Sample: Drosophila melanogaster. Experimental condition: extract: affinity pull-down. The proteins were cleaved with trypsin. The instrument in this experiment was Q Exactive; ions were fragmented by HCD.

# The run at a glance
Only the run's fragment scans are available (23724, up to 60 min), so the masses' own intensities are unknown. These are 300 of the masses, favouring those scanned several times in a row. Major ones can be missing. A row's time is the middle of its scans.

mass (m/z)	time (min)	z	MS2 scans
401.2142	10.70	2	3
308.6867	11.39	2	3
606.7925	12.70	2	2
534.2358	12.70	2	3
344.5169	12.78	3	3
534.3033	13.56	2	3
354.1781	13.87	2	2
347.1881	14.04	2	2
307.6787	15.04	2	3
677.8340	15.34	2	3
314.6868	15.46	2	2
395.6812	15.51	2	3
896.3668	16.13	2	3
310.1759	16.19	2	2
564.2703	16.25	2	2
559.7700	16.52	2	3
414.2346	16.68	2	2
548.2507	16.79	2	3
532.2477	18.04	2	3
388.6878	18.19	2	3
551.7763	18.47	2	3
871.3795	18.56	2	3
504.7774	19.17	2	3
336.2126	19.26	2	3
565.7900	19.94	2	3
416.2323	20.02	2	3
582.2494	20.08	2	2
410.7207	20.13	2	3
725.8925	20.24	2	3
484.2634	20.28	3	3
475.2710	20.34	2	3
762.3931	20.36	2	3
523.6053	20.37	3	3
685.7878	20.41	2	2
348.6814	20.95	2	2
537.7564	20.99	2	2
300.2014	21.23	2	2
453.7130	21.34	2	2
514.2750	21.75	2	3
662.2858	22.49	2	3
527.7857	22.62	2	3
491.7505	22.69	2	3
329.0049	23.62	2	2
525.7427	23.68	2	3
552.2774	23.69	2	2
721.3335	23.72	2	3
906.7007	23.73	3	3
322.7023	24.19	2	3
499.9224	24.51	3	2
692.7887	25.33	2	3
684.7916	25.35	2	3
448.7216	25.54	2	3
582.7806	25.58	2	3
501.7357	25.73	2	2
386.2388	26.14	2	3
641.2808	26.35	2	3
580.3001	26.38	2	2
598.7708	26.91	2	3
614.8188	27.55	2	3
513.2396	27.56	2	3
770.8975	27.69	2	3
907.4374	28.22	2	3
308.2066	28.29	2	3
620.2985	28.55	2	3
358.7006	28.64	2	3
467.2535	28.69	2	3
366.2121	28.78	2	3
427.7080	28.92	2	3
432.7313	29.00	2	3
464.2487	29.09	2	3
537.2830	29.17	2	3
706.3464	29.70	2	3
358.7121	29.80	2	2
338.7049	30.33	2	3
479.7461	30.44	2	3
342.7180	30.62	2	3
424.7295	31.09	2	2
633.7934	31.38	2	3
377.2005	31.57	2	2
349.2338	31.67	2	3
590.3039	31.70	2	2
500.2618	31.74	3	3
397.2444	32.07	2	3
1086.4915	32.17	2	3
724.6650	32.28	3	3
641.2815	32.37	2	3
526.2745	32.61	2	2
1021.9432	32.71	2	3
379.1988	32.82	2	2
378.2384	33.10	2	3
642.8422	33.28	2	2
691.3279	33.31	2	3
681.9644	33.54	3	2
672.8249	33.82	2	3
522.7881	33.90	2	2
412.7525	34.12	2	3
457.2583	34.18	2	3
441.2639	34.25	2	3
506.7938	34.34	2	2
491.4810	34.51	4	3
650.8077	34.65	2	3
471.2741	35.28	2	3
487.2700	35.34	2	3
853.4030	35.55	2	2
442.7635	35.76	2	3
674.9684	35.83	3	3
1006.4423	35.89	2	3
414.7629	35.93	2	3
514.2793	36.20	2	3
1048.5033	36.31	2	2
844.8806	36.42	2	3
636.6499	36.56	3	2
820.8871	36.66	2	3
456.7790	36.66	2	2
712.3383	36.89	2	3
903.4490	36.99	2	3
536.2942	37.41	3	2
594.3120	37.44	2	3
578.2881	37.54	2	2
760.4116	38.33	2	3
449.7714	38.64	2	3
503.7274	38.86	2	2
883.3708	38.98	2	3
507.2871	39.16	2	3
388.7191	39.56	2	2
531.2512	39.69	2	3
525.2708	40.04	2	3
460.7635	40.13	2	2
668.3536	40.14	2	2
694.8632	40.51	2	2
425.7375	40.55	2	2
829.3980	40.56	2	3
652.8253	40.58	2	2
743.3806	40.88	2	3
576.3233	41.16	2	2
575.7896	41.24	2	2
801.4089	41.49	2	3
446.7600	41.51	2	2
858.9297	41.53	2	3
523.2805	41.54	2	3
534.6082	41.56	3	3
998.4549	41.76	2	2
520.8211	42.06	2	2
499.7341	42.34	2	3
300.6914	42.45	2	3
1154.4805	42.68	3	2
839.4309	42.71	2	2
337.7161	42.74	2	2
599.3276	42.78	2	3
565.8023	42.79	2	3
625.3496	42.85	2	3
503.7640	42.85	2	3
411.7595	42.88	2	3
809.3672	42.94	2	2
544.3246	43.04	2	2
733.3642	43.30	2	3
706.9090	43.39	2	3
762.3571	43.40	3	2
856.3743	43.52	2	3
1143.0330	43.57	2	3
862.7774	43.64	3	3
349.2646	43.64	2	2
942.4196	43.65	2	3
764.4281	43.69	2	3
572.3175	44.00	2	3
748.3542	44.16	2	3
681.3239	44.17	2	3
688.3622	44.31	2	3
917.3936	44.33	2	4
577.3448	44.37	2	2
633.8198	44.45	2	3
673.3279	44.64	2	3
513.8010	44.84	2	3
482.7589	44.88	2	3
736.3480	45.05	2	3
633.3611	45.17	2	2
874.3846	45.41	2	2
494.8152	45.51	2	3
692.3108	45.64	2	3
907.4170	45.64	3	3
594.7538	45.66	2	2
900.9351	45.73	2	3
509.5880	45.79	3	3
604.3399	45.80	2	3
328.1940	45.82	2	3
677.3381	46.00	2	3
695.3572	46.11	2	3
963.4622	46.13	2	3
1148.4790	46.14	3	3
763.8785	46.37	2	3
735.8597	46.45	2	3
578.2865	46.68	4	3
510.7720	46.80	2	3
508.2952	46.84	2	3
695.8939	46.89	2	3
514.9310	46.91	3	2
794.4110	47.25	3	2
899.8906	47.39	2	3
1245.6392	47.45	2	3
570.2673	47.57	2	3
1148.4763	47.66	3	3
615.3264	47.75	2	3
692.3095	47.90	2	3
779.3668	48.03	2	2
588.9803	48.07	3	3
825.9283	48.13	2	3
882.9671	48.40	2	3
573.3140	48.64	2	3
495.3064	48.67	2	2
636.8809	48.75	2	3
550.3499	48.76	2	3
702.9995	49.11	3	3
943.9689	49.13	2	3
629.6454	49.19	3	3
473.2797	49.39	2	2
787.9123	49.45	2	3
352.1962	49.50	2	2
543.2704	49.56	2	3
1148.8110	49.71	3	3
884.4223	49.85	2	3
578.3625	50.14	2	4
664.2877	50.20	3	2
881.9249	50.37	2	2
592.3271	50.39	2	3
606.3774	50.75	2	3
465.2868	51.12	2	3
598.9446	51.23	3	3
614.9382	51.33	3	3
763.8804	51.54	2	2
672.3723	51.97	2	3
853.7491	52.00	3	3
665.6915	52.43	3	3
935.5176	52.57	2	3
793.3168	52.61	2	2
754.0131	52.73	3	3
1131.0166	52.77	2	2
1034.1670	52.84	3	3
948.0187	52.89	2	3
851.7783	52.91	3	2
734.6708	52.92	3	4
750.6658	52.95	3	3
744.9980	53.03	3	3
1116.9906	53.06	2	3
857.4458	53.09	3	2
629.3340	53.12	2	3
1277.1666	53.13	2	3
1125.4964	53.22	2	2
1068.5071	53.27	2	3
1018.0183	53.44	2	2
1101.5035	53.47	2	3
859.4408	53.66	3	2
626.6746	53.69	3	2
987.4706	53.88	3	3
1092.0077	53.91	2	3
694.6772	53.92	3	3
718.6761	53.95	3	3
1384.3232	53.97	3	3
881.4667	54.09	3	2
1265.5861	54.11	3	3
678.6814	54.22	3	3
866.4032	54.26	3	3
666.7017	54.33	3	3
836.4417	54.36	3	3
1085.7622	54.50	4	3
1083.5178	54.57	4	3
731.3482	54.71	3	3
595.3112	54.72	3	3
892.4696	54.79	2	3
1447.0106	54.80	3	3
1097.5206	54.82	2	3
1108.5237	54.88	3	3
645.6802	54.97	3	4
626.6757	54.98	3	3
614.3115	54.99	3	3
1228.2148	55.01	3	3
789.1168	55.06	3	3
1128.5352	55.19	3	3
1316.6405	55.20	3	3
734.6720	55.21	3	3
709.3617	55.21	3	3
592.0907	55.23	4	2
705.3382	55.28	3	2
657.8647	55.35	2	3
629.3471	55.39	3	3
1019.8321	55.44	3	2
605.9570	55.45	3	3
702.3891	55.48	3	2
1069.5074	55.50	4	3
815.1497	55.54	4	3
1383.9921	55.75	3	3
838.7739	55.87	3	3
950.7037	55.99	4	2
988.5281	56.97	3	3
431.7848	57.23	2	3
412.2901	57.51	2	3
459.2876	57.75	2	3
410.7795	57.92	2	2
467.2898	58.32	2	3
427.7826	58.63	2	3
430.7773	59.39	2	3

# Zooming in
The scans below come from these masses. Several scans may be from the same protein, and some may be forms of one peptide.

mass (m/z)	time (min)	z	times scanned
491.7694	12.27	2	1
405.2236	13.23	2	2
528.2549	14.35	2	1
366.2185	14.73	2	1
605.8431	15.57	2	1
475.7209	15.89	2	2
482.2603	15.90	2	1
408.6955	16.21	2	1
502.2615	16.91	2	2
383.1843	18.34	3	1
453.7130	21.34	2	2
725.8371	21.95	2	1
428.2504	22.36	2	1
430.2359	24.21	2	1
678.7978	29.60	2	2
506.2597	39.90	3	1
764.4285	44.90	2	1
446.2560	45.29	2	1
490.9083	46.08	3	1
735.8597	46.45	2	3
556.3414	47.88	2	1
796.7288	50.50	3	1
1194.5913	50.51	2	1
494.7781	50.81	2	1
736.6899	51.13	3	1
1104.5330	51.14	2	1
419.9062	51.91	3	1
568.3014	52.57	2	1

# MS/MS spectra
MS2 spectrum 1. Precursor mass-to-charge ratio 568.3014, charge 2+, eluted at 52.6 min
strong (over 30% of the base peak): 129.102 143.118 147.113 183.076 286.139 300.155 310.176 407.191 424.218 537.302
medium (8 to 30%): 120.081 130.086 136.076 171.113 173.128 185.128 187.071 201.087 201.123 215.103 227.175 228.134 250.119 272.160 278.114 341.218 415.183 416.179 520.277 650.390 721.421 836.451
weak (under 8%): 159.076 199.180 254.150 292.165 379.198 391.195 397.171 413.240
Ions assigned:
147.113 y1
310.176 y2
424.218 y3
537.302 y4
650.390 y5
721.421 y6
836.451 y7
201.087 b2
300.155 b3
415.183 b4
129.102 y1-H2O
130.086 y1-NH3
292.165 y2-H2O
407.191 y3-NH3
520.277 y4-NH3
183.076 b2-H2O
397.171 b4-H2O
272.160 a3
143.118 int AV-CO
159.076 int DA-CO
171.113 int AV
185.128 int AI
187.071 int DA
199.180 int II-CO
215.103 int VD
227.175 int II
228.134 int IN
250.119 int NY-CO
278.114 int NY
286.139 int AVD
341.218 int IIN
391.195 int INY
413.240 int DAII
136.076 imm Y
Suggested sequence: [+42.0106]-SAVDAIINYK (0.99)

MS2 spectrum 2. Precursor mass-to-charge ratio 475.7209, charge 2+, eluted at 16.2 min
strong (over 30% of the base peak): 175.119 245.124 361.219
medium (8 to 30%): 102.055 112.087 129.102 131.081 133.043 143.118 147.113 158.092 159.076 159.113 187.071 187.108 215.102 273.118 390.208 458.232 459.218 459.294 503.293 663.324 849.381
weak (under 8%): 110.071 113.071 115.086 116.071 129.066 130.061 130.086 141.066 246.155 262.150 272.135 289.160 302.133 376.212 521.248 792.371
Ions assigned:
175.119 y1
289.160 y2
390.208 y3
503.293 y4
663.324 y5
792.371 y6
849.381 y7
159.076 b2
158.092 y1-NH3
272.135 y2-NH3
141.066 b2-H2O
131.081 a2
187.071 int GE
102.055 imm E
112.087 imm R-NH3
133.043 imm C(cam)
Suggested sequence: TGEC[+57.0215]LTNR (0.99)

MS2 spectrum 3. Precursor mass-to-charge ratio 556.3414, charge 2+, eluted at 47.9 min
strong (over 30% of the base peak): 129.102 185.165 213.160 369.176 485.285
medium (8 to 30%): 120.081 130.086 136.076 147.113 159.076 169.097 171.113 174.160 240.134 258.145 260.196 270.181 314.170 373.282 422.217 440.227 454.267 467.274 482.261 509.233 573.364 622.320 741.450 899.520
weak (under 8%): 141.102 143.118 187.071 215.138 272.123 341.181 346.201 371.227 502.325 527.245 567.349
Ions assigned:
147.113 y1
260.196 y2
373.282 y3
502.325 y4
573.364 y5
741.450 y7
899.520 y9
213.160 b2
270.181 b3
371.227 b4
129.102 y1-H2O
130.086 y1-NH3
185.165 a2
240.134 int PAA
258.145 int VGT
272.123 int AAE
314.170 int AEL
341.181 int TPAA
369.176 int PAAE
482.261 int PAAEL
Suggested sequence: IVGTPAAELLK (0.99)

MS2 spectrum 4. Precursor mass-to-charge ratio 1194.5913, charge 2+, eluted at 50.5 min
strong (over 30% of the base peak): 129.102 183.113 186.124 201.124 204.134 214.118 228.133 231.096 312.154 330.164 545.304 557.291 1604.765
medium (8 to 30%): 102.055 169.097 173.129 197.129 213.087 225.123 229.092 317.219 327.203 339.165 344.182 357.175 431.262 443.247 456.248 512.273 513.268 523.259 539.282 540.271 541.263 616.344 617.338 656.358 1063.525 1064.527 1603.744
Ions assigned:
204.134 y2
317.219 y3
431.262 y4
545.304 y5
616.344 y6
1063.525 y10
1603.744 y16
201.124 b2
330.164 b3
443.247 b4
557.291 b5
656.358 b6
129.102 y1-H2O
186.124 y2-H2O
183.113 b2-H2O
312.154 b3-H2O
539.282 b5-H2O
540.271 b5-NH3
173.129 a2
213.087 int PD
214.118 int NV
228.133 int LN
229.092 int NN
231.096 int TE
327.203 int LNV
339.165 int ELN-H2O
344.182 int TEL
357.175 int ELN
541.263 int PDGTGL
102.055 imm E
1064.527 y10 13C
Suggested sequence: VTELNVEPDGTGLSC[+57.0215]SLANNIGK (0.99)

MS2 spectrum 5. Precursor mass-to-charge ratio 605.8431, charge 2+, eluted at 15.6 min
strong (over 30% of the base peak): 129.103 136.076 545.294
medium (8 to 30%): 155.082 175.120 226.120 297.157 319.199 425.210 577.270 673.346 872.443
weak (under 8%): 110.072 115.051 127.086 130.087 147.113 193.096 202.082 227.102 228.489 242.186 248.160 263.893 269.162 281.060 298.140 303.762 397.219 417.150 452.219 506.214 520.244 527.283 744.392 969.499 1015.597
Ions assigned:
147.113 y1
248.160 y2
319.199 y3
545.294 y5
673.346 y7
744.392 y8
872.443 y10
969.499 y11
242.186 b2
129.103 y1-H2O
130.087 y1-NH3
527.283 y5-H2O
226.120 int PGA
297.157 int PGAA
298.140 int APE
Suggested sequence: LKPGAAGAPEATK (0.99)

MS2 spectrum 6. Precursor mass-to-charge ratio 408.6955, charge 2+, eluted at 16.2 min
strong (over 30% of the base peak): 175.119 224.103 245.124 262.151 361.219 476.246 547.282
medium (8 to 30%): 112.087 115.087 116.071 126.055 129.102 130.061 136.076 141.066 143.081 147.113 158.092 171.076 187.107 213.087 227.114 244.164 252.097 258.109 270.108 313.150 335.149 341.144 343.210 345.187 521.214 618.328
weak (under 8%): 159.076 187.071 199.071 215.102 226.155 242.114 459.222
Ions assigned:
175.119 y1
262.151 y2
361.219 y3
476.246 y4
547.282 y5
199.071 b2
270.108 b3
341.144 b4
158.092 y1-NH3
245.124 y2-NH3
343.210 y3-H2O
459.222 y4-NH3
252.097 b3-H2O
171.076 a2
242.114 a3
313.150 a4
115.087 int AA-CO
141.066 int SA-H2O
143.081 int AA
159.076 int SA
187.071 int AD
187.107 int VS
215.102 int DV
258.109 int AAD
112.087 imm R-NH3
Suggested sequence: [-17.0265]-QSAADVSR (0.99)

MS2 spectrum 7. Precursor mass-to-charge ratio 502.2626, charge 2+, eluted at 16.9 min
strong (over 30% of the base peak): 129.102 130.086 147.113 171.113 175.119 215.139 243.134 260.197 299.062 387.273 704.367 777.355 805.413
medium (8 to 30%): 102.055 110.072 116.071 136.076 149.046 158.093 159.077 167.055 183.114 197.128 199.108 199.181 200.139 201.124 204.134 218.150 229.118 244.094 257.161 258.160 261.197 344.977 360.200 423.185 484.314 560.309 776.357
Ions assigned:
175.119 y1
360.200 y3
560.309 y5
704.367 y7
805.413 y8
199.108 b2
158.093 y1-NH3
171.113 a2
Suggested sequence: TPTGSSLANR (0.99)

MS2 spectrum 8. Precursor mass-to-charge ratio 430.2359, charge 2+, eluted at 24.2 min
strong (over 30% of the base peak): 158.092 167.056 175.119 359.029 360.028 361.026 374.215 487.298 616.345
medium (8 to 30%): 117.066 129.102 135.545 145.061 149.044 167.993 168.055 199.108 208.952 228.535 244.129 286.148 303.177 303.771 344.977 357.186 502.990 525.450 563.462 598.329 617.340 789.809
Ions assigned:
175.119 y1
303.177 y3
374.215 y4
487.298 y5
616.345 y6
145.061 b2
244.129 b3
158.092 y1-NH3
286.148 y3-NH3
357.186 y4-NH3
598.329 y6-H2O
117.066 a2
Suggested sequence: SGVEIAGAR (0.99)

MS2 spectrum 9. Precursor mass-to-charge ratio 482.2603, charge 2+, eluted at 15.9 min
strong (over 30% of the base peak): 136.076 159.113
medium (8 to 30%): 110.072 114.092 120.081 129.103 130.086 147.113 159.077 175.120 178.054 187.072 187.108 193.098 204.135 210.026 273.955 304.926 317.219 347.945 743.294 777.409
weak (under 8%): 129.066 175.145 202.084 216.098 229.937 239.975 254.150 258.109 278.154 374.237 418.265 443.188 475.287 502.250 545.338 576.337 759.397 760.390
Ions assigned:
147.113 y1
204.135 y2
317.219 y3
418.265 y4
475.287 y5
576.337 y6
777.409 y8
187.108 b2
760.390 b8
129.103 y1-H2O
130.086 y1-NH3
759.397 y8-H2O
159.113 a2
159.077 int TG
202.084 int SN
216.098 int NT
Suggested sequence: SVSNTGTLGK (0.99)

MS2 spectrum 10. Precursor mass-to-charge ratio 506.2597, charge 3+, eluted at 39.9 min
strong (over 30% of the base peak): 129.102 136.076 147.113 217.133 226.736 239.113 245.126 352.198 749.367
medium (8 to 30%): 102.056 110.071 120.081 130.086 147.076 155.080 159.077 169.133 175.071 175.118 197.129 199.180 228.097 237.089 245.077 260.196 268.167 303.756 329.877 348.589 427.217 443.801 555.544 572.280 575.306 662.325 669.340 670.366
Ions assigned:
147.113 y1
260.196 y2
575.306 y5
749.367 y7
239.113 b2
352.198 b3
669.340 b6
129.102 y1-H2O
130.086 y1-NH3
147.076 int SS-CO
155.080 int PG
159.077 int SA
175.071 int SS
245.077 int DE
268.167 int LPG
102.056 imm E
110.071 imm H
136.076 imm Y
Suggested sequence: THLPGYVSSADELK (0.99)

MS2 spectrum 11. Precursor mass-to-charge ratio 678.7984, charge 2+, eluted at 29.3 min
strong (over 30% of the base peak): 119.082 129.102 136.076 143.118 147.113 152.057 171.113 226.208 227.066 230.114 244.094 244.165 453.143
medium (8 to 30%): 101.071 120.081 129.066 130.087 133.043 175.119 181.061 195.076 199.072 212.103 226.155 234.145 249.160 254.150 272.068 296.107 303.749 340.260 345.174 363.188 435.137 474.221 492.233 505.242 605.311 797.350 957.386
Ions assigned:
147.113 y1
244.165 y2
505.242 y4
797.350 y6
957.386 y7
171.113 b2
129.102 y1-H2O
130.087 y1-NH3
226.155 y2-H2O
254.150 b3-H2O
143.118 a2
453.143 int C[+57.0215]YE
101.071 imm Q
133.043 imm C(cam)
136.076 imm Y
Suggested sequence: GLTQC[+57.0215]YEC[+57.0215]TPK (0.99)

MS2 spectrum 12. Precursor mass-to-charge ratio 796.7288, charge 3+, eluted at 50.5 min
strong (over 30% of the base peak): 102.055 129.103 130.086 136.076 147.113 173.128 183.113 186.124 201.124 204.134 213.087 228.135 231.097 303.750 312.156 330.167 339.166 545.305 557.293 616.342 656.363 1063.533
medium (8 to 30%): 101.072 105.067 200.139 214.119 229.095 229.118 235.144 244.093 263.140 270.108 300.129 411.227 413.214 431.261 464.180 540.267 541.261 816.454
Same neutral mass as scan 4, at another charge and at about the same time. Shared peaks include that scan's b3, b5, b6, y2, y4, y5, y6 and y10.
Ions assigned:
147.113 y1
204.134 y2
431.261 y4
545.305 y5
616.342 y6
816.454 y8
1063.533 y10
201.124 b2
330.167 b3
557.293 b5
656.363 b6
129.103 y1-H2O
130.086 y1-NH3
186.124 y2-H2O
183.113 b2-H2O
312.156 b3-H2O
540.267 b5-NH3
173.128 a2
200.139 int LN-CO
213.087 int PD
214.119 int NV
228.135 int LN
229.095 int NN
229.118 int VE
231.097 int TE
270.108 int PDG
300.129 int ANN
413.214 int LANN
541.261 int PDGTGL
102.055 imm E
Suggested sequence: VTELNVEPDGTGLSC[+57.0215]SLANNIGK (0.99)

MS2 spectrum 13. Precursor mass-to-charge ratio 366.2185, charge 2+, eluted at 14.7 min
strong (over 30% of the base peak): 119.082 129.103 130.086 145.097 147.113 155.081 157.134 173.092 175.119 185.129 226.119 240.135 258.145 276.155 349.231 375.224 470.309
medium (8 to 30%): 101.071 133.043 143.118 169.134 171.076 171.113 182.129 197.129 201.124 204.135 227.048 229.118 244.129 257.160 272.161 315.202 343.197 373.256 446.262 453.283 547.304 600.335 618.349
Ions assigned:
147.113 y1
276.155 y2
375.224 y3
446.262 y4
547.304 y5
618.349 y6
185.129 b2
129.103 y1-H2O
130.086 y1-NH3
258.145 y2-H2O
600.335 y6-H2O
157.134 a2
226.119 int ATA-H2O
244.129 int ATA
272.161 int TAV
343.197 int ATAV
Suggested sequence: IATAVEK (0.99)

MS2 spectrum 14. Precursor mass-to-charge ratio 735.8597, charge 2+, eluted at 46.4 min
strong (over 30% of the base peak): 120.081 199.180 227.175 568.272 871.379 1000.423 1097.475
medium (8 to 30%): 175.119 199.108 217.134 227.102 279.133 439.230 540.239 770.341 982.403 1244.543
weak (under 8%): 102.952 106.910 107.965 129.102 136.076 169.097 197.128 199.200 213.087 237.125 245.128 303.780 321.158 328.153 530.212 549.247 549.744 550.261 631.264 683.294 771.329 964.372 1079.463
Ions assigned:
175.119 y1
439.230 y3
568.272 y4
683.294 y5
871.379 y7
1000.423 y8
1097.475 y9
1244.543 y10
227.175 b2
321.158 y2-NH3
550.261 y4-H2O
982.403 y8-H2O
1079.463 y9-H2O
540.239 y9-H2O++
199.180 a2
199.108 int PE-CO
217.134 int FP-CO
227.102 int PE
245.128 int FP
328.153 int PET
530.212 int PETSD
120.081 imm F
136.076 imm Y
Suggested sequence: IIFPETSDETYR (0.99)

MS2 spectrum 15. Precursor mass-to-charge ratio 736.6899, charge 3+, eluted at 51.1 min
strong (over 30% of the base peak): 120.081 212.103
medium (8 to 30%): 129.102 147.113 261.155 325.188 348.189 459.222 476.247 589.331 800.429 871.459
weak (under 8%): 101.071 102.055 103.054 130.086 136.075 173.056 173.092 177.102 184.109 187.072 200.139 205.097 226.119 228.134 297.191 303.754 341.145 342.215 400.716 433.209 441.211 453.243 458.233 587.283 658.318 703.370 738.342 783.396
Ions assigned:
147.113 y1
261.155 y2
348.189 y3
476.247 y4
589.331 y5
703.370 y6
800.429 y7
400.716 y7++
871.459 y8
205.097 b2
433.209 b4
129.102 y1-H2O
130.086 y1-NH3
458.233 y4-H2O
459.222 y4-NH3
783.396 y7-NH3
587.283 b6-H2O
658.318 b7-H2O
177.102 a2
173.056 int GD
173.092 int AT
184.109 int PN-CO
187.072 int DA
200.139 int NI-CO
212.103 int PN
228.134 int NI
325.188 int PNI
453.243 int PNIQ
101.071 imm Q
102.055 imm E
120.081 imm F
Suggested sequence: FGLDATAVGDEGGFAPNIQSNK (0.90)

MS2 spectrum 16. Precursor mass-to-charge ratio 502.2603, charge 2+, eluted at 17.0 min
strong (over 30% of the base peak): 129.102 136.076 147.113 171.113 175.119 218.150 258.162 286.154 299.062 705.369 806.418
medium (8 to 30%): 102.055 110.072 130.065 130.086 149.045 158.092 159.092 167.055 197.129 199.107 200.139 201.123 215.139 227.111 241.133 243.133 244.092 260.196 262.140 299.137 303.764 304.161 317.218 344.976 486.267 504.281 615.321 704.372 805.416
Same precursor as scan 7 and at about the same time. Shared peaks include scan 7's b2, y1, y7 and y8.
Ions assigned:
175.119 y1
704.372 y7
805.416 y8
199.107 b2
158.092 y1-NH3
171.113 a2
Suggested sequence: TPTGSSLANR (0.90)

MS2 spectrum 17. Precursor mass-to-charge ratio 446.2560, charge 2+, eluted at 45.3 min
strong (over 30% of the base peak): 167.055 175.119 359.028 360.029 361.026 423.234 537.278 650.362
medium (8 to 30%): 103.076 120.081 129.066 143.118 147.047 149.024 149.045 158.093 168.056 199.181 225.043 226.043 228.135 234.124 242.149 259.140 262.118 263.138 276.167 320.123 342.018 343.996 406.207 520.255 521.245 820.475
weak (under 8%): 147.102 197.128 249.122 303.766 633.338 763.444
Ions assigned:
175.119 y1
276.167 y2
423.234 y3
537.278 y4
650.362 y5
763.444 y6
820.475 y7
129.066 b2
242.149 b3
158.093 y1-NH3
259.140 y2-NH3
406.207 y3-NH3
520.255 y4-NH3
633.338 y5-NH3
228.135 int IN
234.124 int NF-CO
249.122 int FT
262.118 int NF
120.081 imm F
Suggested sequence: AGIINFTR (0.99)

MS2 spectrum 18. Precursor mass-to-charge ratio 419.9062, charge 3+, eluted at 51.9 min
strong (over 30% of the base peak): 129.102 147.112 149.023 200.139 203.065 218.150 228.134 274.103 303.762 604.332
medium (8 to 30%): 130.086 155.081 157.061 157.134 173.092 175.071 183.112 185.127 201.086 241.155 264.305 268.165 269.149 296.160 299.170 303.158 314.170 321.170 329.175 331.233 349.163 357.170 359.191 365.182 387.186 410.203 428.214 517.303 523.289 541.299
Ions assigned:
147.112 y1
218.150 y2
331.233 y3
517.303 y5
604.332 y6
201.086 b2
314.170 b3
428.214 b4
541.299 b5
129.102 y1-H2O
130.086 y1-NH3
200.139 y2-H2O
296.160 b3-H2O
410.203 b4-H2O
523.289 b5-H2O
173.092 a2
274.103 int SDA
299.170 int ALN
387.186 int ISDA
Suggested sequence: EALNLISDAIAK (0.99)

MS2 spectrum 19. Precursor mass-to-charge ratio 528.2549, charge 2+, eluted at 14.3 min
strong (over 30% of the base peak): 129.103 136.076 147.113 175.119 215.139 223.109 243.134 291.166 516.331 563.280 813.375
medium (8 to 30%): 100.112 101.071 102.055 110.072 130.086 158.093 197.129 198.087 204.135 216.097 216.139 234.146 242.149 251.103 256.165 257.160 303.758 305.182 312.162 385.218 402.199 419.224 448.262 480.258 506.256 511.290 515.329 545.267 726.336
Ions assigned:
147.113 y1
204.135 y2
291.166 y3
419.224 y4
506.256 y5
563.280 y6
726.336 y7
813.375 y8
243.134 b2
129.103 y1-H2O
130.086 y1-NH3
402.199 y4-NH3
545.267 y6-H2O
215.139 a2
198.087 int SQ-H2O
216.097 int SQ
223.109 int SY-CO
251.103 int SY
101.071 imm Q
102.055 imm E
136.076 imm Y
Suggested sequence: IESYGSQSGK (0.99)

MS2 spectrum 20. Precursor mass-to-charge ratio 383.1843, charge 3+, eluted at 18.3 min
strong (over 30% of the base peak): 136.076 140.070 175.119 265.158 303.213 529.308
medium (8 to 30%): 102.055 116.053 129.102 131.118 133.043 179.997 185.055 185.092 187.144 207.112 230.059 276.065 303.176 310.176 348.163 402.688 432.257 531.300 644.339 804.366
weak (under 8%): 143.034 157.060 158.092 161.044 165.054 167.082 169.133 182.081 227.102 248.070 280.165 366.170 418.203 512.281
Ions assigned:
175.119 y1
303.213 y2
432.257 y3
529.308 y4
265.158 y4++
644.339 y5
804.366 y6
402.688 y6++
158.092 y1-NH3
512.281 y4-NH3
102.055 a1
227.102 int PE
248.070 int C[+57.0215]D-CO
276.065 int C[+57.0215]D
133.043 imm C(cam)
Suggested sequence: ETLC[+57.0215]DPEKR (0.99)

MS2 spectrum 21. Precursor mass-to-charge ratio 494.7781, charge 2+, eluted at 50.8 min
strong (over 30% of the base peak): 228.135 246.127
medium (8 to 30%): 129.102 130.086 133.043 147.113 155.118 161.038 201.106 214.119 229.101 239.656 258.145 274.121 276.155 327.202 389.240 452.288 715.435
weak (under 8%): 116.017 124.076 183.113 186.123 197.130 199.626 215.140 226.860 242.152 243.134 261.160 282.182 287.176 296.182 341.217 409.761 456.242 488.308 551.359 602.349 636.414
Ions assigned:
147.113 y1
276.155 y2
389.240 y3
488.308 y4
602.349 y5
715.435 y6
274.121 b2
129.102 y1-H2O
130.086 y1-NH3
258.145 y2-H2O
133.043 a1
246.127 a2
186.123 int NV-CO
214.119 int NV
215.140 int LE-CO
228.135 int LN
243.134 int LE
327.202 int LNV
341.217 int ILN
456.242 int NVLE
Suggested sequence: C[+57.0215]ILNVLEK (0.99)

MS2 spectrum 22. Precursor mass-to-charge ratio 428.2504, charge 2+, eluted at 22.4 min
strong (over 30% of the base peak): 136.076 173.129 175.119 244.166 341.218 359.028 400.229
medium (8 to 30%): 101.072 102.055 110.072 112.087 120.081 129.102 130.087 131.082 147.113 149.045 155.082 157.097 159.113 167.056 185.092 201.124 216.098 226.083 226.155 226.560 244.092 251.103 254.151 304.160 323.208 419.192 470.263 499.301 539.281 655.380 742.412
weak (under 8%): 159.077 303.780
Ions assigned:
147.113 y1
244.166 y2
341.218 y3
655.380 y6
742.412 y7
201.124 b2
129.102 y1-H2O
130.087 y1-NH3
226.155 y2-H2O
323.208 y3-H2O
539.281 y5-NH3
173.129 a2
101.072 imm Q
Suggested sequence: LSVQSPPK (0.99)

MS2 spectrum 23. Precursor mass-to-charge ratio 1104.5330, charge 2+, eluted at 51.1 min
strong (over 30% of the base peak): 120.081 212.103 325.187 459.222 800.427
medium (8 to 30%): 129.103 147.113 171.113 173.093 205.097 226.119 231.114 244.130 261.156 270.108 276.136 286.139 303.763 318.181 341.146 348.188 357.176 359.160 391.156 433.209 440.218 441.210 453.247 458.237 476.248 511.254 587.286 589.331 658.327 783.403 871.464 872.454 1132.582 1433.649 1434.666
Same neutral mass as scan 15, in a different charge state and at about the same time. Recurring here: that scan's b4, y1, y2, y3, y4, y5, y7 and y8.
Ions assigned:
147.113 y1
261.156 y2
348.188 y3
476.248 y4
589.331 y5
800.427 y7
871.464 y8
1132.582 y11
205.097 b2
318.181 b3
433.209 b4
129.103 y1-H2O
244.130 y2-NH3
458.237 y4-H2O
459.222 y4-NH3
783.403 y7-NH3
587.286 b6-H2O
171.113 int GL
173.093 int AT
212.103 int PN
276.136 int GFA
286.139 int GLD
325.187 int PNI
357.176 int GLDA
453.247 int PNIQ
120.081 imm F
Suggested sequence: FGLDATAVGDEGGFAPNIQSNK (0.99)

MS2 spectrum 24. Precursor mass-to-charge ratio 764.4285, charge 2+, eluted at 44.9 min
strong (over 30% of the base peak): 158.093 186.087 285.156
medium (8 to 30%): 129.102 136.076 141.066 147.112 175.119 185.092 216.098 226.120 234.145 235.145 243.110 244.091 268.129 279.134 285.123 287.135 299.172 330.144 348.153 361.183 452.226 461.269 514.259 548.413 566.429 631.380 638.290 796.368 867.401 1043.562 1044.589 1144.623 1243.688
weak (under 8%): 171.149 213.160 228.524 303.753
Ions assigned:
147.112 y1
234.145 y2
461.269 y4
631.380 y6
1144.623 y13
1243.688 y14
186.087 b2
285.156 b3
129.102 y1-H2O
268.129 b3-NH3
158.093 a2
216.098 int TGG
243.110 int GGAG
287.135 int TGGA
299.172 int GLQ
Suggested sequence: NAVVTGGAGGIGLQVSK (0.90)

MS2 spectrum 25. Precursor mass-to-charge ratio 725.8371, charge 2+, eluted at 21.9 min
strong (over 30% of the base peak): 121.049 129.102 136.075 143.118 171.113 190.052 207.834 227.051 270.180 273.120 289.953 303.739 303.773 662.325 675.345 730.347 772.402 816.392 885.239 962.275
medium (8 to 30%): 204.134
Ions assigned:
204.134 y2
675.345 y6
772.402 y7
273.120 b3
129.102 y1-H2O
136.075 imm Y
Suggested sequence: TGNYNEPPPNYGK (0.85) or something unlisted (0.15)

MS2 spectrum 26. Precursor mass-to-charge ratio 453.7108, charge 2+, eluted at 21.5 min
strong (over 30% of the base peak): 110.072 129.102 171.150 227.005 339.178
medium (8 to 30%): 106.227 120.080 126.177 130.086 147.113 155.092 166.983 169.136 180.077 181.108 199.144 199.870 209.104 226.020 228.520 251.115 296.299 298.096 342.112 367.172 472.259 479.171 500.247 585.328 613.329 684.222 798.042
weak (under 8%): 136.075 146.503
Ions assigned: -
Suggested sequence: unidentified

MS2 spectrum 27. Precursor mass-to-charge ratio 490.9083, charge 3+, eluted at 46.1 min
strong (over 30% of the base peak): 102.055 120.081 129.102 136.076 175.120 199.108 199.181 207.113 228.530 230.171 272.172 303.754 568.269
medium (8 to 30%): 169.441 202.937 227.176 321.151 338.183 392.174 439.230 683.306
The same neutral mass as scan 14, at another charge and at about the same time. Recurring here: scan 14's b2, y1, y3, y4 and y5.
Ions assigned:
175.120 y1
338.183 y2
439.230 y3
568.269 y4
683.306 y5
227.176 b2
321.151 y2-NH3
199.181 a2
102.055 imm E
120.081 imm F
136.076 imm Y
Suggested sequence: IIFPETSDETYR (0.99)

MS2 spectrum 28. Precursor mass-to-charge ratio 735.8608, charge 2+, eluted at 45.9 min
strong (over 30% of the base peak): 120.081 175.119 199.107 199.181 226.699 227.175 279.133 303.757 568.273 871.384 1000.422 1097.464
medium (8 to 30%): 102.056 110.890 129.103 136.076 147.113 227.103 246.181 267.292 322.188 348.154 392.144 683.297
The same precursor as scan 14. The peaks in common include scan 14's b2, y1, y4, y5, y7, y8 and y9.
Ions assigned:
175.119 y1
568.273 y4
683.297 y5
871.384 y7
1000.422 y8
1097.464 y9
227.175 b2
199.181 a2
199.107 int PE-CO
227.103 int PE
102.056 imm E
120.081 imm F
136.076 imm Y
Suggested sequence: IIFPETSDETYR (0.99)

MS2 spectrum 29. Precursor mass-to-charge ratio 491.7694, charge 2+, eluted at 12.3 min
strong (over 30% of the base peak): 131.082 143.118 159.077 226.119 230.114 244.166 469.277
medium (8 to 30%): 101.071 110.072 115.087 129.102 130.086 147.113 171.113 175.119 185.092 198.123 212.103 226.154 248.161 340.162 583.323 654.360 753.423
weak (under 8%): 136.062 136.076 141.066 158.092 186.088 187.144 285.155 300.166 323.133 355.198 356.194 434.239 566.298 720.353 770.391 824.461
Ions assigned: -
Suggested sequence: unassigned

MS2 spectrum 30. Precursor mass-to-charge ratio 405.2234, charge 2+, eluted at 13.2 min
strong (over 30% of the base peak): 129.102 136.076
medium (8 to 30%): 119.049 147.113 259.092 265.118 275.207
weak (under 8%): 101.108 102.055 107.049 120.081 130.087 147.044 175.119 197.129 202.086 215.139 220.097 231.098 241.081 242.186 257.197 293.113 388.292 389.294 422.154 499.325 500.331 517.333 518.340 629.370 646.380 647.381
Ions assigned:
147.113 y1
517.333 y5
646.380 y6
293.113 b2
129.102 y1-H2O
130.087 y1-NH3
242.186 y2-H2O
499.325 y5-H2O
265.118 a2
101.108 imm K
102.055 imm E
136.076 imm Y
Suggested sequence: YESGLIK (0.55) or something unlisted (0.45)

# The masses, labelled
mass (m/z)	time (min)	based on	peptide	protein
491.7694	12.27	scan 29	not assigned	-
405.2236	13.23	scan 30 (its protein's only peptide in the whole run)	YESGLIK (uncertain)	Or67b, if the peptide is right (rests on one peptide)
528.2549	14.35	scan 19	IESYGSQSGK	Cyp1
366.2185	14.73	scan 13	IATAVEK	Eno
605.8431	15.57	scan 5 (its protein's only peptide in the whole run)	LKPGAAGAPEATK	trp (rests on one peptide)
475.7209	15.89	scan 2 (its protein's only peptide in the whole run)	TGEC[+57.0215]LTNR	AOX1 (rests on one peptide)
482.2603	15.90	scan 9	SVSNTGTLGK	Abi
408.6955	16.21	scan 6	[-17.0265]-QSAADVSR	Pdh
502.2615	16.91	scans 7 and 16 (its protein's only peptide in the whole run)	TPTGSSLANR	mxt (rests on one peptide)
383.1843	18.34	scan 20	ETLC[+57.0215]DPEKR	jdp
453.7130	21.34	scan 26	not assigned	-
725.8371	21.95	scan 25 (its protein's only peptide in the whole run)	TGNYNEPPPNYGK	caz (rests on one peptide)
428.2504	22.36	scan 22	LSVQSPPK	Uba2
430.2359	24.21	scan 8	SGVEIAGAR	pug
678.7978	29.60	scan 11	GLTQC[+57.0215]YEC[+57.0215]TPK	Uba2
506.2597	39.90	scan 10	THLPGYVSSADELK	Prx5
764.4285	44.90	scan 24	NAVVTGGAGGIGLQVSK	Pdh
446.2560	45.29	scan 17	AGIINFTR	Pdh
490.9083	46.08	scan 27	IIFPETSDETYR	Pdh
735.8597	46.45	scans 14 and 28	IIFPETSDETYR	Pdh
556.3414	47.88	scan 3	IVGTPAAELLK	pug
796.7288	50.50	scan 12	VTELNVEPDGTGLSC[+57.0215]SLANNIGK	Prx5
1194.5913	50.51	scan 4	VTELNVEPDGTGLSC[+57.0215]SLANNIGK	Prx5
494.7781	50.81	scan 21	C[+57.0215]ILNVLEK	Pdh
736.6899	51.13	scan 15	FGLDATAVGDEGGFAPNIQSNK	Eno
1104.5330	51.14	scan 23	FGLDATAVGDEGGFAPNIQSNK	Eno
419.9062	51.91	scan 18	EALNLISDAIAK	Eno
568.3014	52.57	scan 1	[+42.0106]-SAVDAIINYK	jdp

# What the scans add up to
- Scans 1 and 20: 2 peptides of J domain-containing protein (jdp, Q9TVP3). These scans cover residues 2-11 and 67-75 of its 195 residues.
- Scans 3 and 8: 2 peptides of C-1-tetrahydrofolate synthase, cytoplasmic (pug, O96553). These scans cover residues 192-200 and 209-219 of its 968 residues.
- Scans 4, 10 and 12: 2 peptides of Peroxiredoxin-5 (Prx5, Q960M4). These scans cover residues 82-95 and 167-189 of its 190 residues.
- Scans 6, 14, 17, 21, 24, 27 and 28: 5 peptides of Fat body protein 2 (Pdh, Q9VV42). These scans cover residues 24-40, 172-179, 214-225 and 233-248 of its 278 residues.
- Scans 11 and 22: 2 peptides of SUMO-activating enzyme subunit (Uba2, Q9VSD9). These scans cover residues 156-166 and 643-650 of its 700 residues.
- Scans 13, 15, 18 and 23: 3 peptides of Enolase (Eno, P15007). These scans cover residues 267-300 and 396-402 of its 500 residues.